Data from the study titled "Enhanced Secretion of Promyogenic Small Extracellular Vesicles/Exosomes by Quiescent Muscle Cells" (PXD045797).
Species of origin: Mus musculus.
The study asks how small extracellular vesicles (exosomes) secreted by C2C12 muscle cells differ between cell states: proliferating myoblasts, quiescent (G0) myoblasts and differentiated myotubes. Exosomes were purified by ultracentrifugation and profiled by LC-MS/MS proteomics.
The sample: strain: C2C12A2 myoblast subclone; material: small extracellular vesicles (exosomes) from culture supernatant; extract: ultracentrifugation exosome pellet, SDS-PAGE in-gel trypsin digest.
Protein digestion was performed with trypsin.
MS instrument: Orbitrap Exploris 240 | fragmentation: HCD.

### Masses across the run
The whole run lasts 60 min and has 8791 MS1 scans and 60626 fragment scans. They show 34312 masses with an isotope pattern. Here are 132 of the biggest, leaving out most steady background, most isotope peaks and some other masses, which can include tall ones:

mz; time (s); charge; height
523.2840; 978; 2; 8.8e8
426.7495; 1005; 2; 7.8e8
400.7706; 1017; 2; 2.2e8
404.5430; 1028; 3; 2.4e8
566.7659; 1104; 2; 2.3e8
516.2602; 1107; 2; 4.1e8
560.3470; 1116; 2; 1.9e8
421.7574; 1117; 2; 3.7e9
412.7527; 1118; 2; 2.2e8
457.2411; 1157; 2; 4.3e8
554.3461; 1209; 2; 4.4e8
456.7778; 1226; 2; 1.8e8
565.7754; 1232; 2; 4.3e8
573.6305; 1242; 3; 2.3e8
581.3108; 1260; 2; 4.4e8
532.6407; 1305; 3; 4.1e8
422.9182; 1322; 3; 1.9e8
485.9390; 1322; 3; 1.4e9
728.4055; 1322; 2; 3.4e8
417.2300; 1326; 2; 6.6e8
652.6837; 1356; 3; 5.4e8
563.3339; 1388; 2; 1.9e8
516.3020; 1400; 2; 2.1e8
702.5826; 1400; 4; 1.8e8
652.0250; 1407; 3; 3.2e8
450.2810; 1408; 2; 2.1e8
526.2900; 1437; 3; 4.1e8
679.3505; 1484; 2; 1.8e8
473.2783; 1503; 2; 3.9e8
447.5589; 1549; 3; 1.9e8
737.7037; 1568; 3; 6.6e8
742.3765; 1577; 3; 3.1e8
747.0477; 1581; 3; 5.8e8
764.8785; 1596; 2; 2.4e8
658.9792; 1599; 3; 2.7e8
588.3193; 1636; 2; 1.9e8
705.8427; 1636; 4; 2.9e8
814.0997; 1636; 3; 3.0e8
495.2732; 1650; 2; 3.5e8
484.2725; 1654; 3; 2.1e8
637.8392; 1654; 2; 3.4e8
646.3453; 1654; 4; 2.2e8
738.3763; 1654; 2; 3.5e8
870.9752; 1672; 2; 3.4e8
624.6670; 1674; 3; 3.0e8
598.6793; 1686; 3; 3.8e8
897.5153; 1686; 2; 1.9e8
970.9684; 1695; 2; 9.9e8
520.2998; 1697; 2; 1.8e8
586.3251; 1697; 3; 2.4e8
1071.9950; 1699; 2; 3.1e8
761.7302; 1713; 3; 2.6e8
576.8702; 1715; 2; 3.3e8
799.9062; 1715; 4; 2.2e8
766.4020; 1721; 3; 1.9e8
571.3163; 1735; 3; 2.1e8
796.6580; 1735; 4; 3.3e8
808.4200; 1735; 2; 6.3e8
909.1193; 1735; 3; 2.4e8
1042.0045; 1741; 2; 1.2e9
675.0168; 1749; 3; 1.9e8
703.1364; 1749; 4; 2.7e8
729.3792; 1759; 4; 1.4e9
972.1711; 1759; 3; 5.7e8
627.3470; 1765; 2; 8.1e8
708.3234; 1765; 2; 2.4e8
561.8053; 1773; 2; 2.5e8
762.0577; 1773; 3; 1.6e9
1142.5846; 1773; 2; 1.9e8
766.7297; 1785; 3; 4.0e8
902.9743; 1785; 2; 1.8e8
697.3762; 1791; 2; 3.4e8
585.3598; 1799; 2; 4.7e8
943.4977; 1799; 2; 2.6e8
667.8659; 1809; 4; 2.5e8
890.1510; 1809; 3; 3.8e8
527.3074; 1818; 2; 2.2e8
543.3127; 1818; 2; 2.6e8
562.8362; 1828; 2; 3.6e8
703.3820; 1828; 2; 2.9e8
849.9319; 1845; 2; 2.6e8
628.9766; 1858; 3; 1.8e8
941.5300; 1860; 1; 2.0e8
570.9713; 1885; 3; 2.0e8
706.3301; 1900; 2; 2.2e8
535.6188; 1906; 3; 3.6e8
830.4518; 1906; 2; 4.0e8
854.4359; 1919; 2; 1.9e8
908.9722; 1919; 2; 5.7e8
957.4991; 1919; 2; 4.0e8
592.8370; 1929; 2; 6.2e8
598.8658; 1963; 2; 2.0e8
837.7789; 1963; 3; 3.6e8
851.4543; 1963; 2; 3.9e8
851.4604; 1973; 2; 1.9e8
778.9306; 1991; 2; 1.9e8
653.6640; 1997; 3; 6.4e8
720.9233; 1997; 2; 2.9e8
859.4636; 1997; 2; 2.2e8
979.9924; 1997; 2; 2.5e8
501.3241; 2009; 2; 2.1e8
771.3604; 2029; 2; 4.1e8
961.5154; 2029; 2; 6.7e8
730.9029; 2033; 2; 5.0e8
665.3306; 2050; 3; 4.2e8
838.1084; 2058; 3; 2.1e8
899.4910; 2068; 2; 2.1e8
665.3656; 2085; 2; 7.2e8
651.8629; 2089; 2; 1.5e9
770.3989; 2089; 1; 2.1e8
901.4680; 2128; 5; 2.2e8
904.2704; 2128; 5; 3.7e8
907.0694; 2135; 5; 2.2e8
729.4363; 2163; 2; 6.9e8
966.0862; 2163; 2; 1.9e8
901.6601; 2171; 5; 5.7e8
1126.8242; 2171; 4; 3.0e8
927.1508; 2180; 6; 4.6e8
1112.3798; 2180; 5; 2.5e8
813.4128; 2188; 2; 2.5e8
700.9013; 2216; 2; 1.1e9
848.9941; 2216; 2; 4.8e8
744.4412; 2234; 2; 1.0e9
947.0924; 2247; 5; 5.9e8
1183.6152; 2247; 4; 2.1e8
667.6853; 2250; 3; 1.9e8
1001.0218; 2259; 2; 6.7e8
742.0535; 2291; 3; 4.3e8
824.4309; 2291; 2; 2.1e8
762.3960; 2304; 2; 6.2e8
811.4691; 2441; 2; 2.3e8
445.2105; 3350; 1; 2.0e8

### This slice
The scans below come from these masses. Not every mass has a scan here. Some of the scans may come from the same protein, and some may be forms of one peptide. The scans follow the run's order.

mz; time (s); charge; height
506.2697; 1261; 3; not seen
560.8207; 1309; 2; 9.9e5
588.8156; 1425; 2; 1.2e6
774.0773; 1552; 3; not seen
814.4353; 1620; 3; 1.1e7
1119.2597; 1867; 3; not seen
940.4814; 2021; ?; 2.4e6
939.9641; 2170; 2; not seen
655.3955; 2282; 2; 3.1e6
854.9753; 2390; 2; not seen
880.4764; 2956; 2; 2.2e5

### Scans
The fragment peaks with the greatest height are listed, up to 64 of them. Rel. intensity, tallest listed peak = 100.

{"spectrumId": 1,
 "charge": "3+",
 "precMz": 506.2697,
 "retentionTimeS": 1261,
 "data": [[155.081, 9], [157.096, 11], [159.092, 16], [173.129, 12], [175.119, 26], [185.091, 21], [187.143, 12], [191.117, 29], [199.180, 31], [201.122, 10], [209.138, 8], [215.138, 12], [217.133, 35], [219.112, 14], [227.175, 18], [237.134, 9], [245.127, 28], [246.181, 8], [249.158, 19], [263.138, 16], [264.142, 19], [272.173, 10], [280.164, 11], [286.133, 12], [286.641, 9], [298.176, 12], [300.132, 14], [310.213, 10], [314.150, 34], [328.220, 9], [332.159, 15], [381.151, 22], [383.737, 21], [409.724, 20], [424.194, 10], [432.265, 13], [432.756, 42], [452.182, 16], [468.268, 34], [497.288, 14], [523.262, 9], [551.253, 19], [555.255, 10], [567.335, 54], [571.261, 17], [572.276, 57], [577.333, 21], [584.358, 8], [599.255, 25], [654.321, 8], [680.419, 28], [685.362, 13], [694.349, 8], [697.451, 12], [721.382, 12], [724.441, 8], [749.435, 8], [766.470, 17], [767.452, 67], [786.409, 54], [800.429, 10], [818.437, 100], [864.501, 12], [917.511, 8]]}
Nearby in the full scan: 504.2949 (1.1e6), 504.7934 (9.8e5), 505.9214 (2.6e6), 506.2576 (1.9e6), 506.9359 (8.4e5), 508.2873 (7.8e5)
Putative peptide: AFNRSSTLNTHIR
Certainty: 0.50
Assigned peaks: [(175.119, "y1"), (191.117, "a2"), (219.112, "b2"), (245.127, "b4++"), (332.159, "b6++")]

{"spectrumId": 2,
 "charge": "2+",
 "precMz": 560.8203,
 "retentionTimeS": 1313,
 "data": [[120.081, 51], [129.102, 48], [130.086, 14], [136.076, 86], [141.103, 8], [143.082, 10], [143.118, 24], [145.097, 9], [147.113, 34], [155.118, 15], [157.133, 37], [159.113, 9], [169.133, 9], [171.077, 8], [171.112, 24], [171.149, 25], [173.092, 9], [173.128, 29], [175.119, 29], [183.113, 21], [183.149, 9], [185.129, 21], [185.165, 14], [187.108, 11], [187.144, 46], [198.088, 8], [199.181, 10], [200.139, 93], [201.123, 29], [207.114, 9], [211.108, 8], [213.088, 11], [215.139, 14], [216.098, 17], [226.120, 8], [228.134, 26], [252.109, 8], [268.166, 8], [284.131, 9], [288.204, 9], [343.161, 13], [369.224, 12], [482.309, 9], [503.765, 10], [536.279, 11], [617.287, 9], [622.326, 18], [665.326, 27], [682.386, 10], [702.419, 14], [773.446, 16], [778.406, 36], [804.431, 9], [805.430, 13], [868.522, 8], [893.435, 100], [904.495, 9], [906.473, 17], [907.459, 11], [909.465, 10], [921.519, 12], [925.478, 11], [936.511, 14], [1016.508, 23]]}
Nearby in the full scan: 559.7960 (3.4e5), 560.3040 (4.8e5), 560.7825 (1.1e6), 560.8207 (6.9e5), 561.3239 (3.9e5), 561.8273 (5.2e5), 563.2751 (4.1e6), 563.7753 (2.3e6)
Putative peptide: ALYATLQAAAK
Certainty: 0.90
Assigned peaks: [(129.102, "y1-H2O"), (130.086, "y1-NH3"), (136.076, "Imm-Y"), (147.113, "y1"), (157.133, "a2"), (185.129, "b2"), (200.139, "y2-H2O"), (201.123, "y2-NH3"), (702.419, "y7"), (773.446, "y8"), (936.511, "y9")]

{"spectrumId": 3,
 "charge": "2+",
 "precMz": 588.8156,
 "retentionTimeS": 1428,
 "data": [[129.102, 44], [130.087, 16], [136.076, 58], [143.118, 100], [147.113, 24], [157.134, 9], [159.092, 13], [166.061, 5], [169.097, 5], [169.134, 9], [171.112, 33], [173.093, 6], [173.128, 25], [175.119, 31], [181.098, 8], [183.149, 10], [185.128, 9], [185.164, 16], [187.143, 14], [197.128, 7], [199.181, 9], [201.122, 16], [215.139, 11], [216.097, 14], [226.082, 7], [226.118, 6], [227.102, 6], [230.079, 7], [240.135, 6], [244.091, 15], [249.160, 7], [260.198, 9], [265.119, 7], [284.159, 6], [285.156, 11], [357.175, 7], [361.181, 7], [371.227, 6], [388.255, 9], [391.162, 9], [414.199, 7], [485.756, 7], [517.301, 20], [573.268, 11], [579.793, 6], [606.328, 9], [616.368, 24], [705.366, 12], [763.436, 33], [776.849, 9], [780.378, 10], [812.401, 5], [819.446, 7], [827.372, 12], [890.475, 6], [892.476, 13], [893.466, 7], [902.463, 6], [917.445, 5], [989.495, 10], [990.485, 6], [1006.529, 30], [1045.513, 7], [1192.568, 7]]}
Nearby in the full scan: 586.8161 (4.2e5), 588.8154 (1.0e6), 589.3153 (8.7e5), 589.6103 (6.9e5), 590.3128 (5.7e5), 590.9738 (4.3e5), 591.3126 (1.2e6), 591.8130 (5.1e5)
Putative peptide: AVNEFVEQLK
Certainty: 0.99
Assigned peaks: [(129.102, "y1-H2O"), (130.087, "y1-NH3"), (143.118, "a2"), (147.113, "y1"), (171.112, "b2"), (260.198, "y2"), (285.156, "b3"), (357.175, "internal VEQ"), (371.227, "y3-NH3"), (388.255, "y3"), (391.162, "internal NEF"), (414.199, "b4"), (517.301, "y4"), (616.368, "y5"), (763.436, "y6"), (892.476, "y7"), (917.445, "b8"), (989.495, "y8-NH3"), (1006.529, "y8")]

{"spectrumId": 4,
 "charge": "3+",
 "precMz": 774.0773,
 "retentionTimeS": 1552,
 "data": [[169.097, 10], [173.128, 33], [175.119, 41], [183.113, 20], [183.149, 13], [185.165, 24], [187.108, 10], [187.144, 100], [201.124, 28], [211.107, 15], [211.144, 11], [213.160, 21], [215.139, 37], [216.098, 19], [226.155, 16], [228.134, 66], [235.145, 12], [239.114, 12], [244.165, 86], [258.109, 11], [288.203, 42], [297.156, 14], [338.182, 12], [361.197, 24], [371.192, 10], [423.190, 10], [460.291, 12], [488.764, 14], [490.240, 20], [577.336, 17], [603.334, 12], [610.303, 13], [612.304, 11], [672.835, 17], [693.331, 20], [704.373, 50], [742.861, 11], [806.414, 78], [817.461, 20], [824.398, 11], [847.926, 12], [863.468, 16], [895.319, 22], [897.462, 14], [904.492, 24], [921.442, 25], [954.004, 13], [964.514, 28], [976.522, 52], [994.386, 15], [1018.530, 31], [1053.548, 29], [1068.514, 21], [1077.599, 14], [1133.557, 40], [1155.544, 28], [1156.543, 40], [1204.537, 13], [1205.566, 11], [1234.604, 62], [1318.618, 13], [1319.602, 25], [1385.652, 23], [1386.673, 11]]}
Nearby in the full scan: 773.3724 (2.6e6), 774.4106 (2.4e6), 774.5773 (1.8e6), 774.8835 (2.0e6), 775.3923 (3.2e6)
Putative peptide: TIAQLVHAFHTTEAQHQFLK
Certainty: 0.60
Assigned peaks: [(187.144, "a2"), (215.139, "b2"), (817.461, "b8-NH3"), (847.926, "y14++"), (897.462, "y15++"), (954.004, "y16++"), (1053.548, "y18++")]
Apparently also in the isolation window: VSQTDNSITLEWR [z=2] - y1 175.119, b2 187.108, y2 361.197, y3 490.240, y5 704.373, y7 904.492, y8 1018.530, y9 1133.557, y10 1234.604

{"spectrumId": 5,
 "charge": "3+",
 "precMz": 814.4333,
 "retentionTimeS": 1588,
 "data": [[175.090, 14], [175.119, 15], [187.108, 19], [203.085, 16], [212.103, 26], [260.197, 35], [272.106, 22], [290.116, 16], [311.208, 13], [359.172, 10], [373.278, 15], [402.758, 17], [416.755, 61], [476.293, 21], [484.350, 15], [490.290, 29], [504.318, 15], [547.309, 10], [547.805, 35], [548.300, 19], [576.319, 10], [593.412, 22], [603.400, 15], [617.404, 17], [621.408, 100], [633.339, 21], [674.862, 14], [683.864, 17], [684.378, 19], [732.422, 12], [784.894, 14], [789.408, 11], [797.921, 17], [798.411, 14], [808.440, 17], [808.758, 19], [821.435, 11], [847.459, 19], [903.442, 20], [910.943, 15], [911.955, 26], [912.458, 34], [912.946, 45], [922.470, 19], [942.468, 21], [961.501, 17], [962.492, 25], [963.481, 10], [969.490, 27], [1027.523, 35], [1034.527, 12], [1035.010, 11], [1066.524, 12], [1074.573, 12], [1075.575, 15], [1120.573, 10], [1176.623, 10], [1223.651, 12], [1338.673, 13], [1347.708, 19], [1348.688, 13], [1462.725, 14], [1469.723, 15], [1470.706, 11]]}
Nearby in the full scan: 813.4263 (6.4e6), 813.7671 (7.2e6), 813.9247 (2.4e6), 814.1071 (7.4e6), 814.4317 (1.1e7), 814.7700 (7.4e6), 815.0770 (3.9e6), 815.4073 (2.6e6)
Putative peptide: unknown

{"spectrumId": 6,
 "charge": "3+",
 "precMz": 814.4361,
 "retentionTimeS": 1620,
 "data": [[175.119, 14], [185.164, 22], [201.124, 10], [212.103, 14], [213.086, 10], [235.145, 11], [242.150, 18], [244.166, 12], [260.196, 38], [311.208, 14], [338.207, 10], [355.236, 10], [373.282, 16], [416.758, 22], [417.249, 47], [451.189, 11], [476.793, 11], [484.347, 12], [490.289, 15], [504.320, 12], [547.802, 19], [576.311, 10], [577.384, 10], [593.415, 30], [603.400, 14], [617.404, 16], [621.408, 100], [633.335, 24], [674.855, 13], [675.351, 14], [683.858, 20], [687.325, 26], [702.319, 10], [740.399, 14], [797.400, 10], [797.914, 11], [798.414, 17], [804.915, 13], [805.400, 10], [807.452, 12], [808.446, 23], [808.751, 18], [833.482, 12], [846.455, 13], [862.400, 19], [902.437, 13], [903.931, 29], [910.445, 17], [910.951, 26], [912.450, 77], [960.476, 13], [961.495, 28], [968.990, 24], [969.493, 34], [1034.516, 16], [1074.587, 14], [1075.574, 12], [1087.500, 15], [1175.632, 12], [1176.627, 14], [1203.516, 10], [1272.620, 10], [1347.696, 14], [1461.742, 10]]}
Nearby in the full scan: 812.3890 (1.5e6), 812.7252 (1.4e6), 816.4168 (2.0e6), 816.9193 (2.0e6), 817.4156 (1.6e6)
Putative peptide: HVKTLVTWEGNTLVC(+71.04)VQKGEK as its M+1 isotope
Certainty: 0.40
Competing matches: HVKTLVTWEGNTLVC(+71.04)VQ(+0.98)KGEK - 0.05
Assigned peaks for the leading candidate: [(547.802, "b9++"), (576.311, "b10++"), (633.335, "b11++"), (674.855, "b12-H2O++"), (675.351, "b12-NH3++"), (683.858, "b12++"), (740.399, "b13++"), (808.446, "prec-NH3+++"), (961.495, "y8"), (1074.587, "y9"), (1175.632, "y10"), (1176.627, "y10 iso1")]

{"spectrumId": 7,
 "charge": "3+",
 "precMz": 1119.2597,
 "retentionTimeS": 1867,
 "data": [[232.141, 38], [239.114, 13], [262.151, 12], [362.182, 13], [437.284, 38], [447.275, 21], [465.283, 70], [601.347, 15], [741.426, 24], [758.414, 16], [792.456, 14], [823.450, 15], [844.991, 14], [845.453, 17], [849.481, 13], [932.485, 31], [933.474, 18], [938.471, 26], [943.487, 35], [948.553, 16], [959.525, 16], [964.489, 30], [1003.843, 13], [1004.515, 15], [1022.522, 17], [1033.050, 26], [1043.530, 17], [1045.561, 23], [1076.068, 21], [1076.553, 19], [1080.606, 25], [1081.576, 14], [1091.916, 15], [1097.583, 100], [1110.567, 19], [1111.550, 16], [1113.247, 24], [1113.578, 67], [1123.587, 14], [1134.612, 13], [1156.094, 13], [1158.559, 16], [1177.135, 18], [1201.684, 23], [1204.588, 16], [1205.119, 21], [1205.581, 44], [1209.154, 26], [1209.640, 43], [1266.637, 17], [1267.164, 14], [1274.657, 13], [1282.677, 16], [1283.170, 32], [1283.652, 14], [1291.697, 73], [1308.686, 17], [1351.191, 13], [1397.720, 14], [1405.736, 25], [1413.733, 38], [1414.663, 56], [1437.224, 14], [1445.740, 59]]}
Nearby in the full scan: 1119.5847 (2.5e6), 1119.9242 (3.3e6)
Putative peptide: VLLSLEHGVWAPNLHFHNPNPEIPALLDGR
Certainty: 0.90
Assigned peaks: [(232.141, "y2"), (741.426, "y7"), (792.456, "b7"), (845.453, "y15++"), (849.481, "b8"), (948.553, "b9"), (1033.050, "b18++"), (1076.068, "y19++"), (1080.606, "y10"), (1081.576, "b19++"), (1113.247, "prec-H2O+++"), (1113.578, "prec-NH3+++"), (1134.612, "b10"), (1274.657, "y12-NH3"), (1282.677, "y23++"), (1283.170, "y23++ iso1"), (1291.697, "y12"), (1351.191, "y24++"), (1405.736, "y13")]

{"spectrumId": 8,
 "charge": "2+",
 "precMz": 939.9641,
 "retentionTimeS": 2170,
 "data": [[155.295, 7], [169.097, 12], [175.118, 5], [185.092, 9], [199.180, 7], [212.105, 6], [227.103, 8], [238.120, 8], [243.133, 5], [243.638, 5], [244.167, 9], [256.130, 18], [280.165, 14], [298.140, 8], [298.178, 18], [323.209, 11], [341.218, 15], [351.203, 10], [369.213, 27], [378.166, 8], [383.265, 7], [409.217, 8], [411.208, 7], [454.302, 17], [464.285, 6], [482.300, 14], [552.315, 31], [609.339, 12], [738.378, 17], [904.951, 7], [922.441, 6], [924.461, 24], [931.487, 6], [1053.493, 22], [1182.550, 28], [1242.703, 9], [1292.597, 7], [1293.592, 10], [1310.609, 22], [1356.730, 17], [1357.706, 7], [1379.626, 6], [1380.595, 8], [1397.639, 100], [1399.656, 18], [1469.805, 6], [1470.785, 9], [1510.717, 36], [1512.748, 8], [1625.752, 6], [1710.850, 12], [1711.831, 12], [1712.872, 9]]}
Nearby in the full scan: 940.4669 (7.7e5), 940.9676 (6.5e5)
Putative peptide: APSLLSQEEWESLFSR
Certainty: 0.99
Assigned peaks: [(169.097, "b2"), (175.118, "y1"), (185.092, "internal PS"), (238.120, "b3-H2O"), (256.130, "b3"), (280.165, "internal PSL-H2O"), (298.178, "internal PSL"), (341.218, "a4"), (351.203, "b4-H2O"), (369.213, "b4"), (409.217, "y3"), (454.302, "a5"), (464.285, "b5-H2O"), (482.300, "b5"), (609.339, "y5"), (738.378, "y6"), (924.461, "y7"), (1053.493, "y8"), (1182.550, "y9"), (1292.597, "y10-H2O"), (1293.592, "y10-NH3"), (1310.609, "y10"), (1379.626, "y11-H2O"), (1380.595, "y11-NH3"), (1397.639, "y11"), (1510.717, "y12"), (1710.850, "y14")]

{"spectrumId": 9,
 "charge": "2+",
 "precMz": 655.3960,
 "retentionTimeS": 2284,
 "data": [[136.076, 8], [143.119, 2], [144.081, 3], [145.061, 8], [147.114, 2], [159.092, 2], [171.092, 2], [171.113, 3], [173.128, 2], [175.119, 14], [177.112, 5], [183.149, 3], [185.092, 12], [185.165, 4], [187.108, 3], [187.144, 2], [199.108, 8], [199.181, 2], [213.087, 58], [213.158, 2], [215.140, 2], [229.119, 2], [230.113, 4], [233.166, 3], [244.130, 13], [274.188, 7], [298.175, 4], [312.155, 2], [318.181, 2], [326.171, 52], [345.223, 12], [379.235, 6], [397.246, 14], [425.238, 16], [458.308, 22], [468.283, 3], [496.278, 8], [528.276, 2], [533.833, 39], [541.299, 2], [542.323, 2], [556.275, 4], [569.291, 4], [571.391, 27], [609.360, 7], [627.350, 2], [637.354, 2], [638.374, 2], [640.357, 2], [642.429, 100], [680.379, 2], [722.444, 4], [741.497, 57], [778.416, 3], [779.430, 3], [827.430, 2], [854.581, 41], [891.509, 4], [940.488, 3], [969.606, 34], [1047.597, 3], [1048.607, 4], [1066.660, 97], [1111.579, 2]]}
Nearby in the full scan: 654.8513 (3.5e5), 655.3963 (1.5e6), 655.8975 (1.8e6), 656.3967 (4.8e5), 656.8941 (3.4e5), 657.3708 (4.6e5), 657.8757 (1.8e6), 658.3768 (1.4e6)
Putative peptide: SGVPDLVALLAVR
Certainty: 0.99
Assigned peaks: [(143.119, "internal VA-CO"), (145.061, "b2"), (171.113, "internal VA"), (175.119, "y1"), (185.092, "internal PD-CO"), (185.165, "internal LV-CO"), (213.087, "internal PD"), (213.158, "internal LV"), (229.119, "internal DL"), (244.130, "b3"), (274.188, "y2"), (312.155, "internal VPD"), (326.171, "internal PDL"), (345.223, "y3"), (425.238, "internal VPDL"), (458.308, "y4"), (496.278, "internal PDLVA"), (533.833, "y10++"), (541.299, "a6"), (569.291, "b6"), (571.391, "y5"), (609.360, "internal PDLVAL"), (642.429, "y6"), (741.497, "y7"), (854.581, "y8"), (969.606, "y9"), (1066.660, "y10")]

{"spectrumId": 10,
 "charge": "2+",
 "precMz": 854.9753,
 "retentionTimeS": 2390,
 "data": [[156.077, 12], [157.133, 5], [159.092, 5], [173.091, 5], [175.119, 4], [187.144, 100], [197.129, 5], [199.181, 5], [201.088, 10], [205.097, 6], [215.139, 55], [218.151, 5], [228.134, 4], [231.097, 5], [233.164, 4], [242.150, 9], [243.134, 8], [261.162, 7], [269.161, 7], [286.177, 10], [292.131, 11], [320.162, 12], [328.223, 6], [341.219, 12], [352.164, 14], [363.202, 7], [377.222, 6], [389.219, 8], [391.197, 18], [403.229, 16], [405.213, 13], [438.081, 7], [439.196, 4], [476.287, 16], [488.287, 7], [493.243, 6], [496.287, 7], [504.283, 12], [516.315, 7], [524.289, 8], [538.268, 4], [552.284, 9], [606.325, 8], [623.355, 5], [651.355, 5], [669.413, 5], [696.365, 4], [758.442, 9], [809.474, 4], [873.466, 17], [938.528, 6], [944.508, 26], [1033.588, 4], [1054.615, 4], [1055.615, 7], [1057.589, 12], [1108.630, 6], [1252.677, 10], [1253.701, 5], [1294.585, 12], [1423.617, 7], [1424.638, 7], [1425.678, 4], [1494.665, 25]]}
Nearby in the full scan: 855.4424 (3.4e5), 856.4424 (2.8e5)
Putative peptide: TLLEGSGLESIINIIH
Certainty: 0.99
Assigned peaks: [(156.077, "y1"), (187.144, "a2"), (197.129, "b2-H2O"), (215.139, "b2"), (269.161, "y2"), (328.223, "b3"), (341.219, "internal IIN"), (496.287, "y4"), (809.474, "y7"), (938.528, "y8"), (1033.588, "y9-H2O"), (1108.630, "y10"), (1252.677, "y12")]

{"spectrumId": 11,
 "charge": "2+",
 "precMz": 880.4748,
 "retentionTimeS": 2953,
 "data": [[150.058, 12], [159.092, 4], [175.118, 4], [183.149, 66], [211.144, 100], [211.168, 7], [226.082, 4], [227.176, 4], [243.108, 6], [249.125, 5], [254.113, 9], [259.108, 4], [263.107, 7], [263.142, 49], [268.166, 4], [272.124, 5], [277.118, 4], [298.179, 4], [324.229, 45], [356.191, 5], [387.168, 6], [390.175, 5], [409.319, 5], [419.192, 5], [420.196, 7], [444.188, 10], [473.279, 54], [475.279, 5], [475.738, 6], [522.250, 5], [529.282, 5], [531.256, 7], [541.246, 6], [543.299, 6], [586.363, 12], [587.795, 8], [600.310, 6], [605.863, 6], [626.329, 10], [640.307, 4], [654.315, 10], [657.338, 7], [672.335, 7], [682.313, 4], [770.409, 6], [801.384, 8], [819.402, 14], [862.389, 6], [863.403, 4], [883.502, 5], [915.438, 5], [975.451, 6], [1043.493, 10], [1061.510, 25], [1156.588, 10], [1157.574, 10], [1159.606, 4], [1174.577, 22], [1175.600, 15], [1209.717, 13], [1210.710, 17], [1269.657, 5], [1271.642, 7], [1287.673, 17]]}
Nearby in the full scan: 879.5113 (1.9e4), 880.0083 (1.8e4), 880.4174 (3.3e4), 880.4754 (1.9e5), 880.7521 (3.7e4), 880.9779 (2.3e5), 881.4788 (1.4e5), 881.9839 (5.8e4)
Putative peptide: EFGAGPLFNQILPLLM
Certainty: 0.99
Assigned peaks: [(150.058, "y1"), (183.149, "internal PL-CO"), (211.144, "internal PL"), (227.176, "internal IL"), (243.108, "internal NQ"), (249.125, "a2"), (259.108, "b2-H2O"), (263.142, "y2"), (268.166, "internal GPL"), (277.118, "b2"), (324.229, "internal ILP"), (356.191, "internal NQI"), (387.168, "b4-H2O"), (390.175, "internal FNQ"), (444.188, "b5-H2O"), (473.279, "y4"), (586.363, "y5"), (600.310, "internal PLFNQ"), (672.335, "b7"), (819.402, "b8"), (915.438, "b9-H2O"), (1043.493, "b10-H2O"), (1061.510, "b10"), (1156.588, "b11-H2O"), (1269.657, "b12-H2O"), (1287.673, "b12")]

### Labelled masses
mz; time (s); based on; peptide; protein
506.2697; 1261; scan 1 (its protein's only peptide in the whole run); AFNRSSTLNTHIR (uncertain); Fezf2, if the peptide is right (rests on one peptide)
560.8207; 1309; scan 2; ALYATLQAAAK; Pnma8b
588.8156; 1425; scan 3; AVNEFVEQLK; Fasn
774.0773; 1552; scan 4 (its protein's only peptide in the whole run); TIAQLVHAFHTTEAQHQFLK (uncertain); Rrp1, if the peptide is right (rests on one peptide)
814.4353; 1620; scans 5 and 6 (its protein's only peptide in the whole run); HVKTLVTWEGNTLVC(+71.04)VQKGEK as its M+1 isotope (only a guess); Rbp2, if the peptide is right (rests on one peptide)
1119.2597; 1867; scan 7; VLLSLEHGVWAPNLHFHNPNPEIPALLDGR; Fasn
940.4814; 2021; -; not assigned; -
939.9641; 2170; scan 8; APSLLSQEEWESLFSR; Fasn
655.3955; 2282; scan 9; SGVPDLVALLAVR; Pnma8b
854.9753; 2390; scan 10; TLLEGSGLESIINIIH; Fasn
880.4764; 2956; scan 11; EFGAGPLFNQILPLLM; Sf3b1

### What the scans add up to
- Scans 2 and 9: 2 peptides of PNMA family member 8B (Pnma8b, G3X9N3). These scans cover residues 217-227 and 282-294 of its 661 residues.
- Scans 3, 7, 8 and 10: 4 peptides of Fatty acid synthase (Fasn, P19096). These scans cover residues 344-373, 657-666, 1362-1377 and 2476-2491 of its 2504 residues.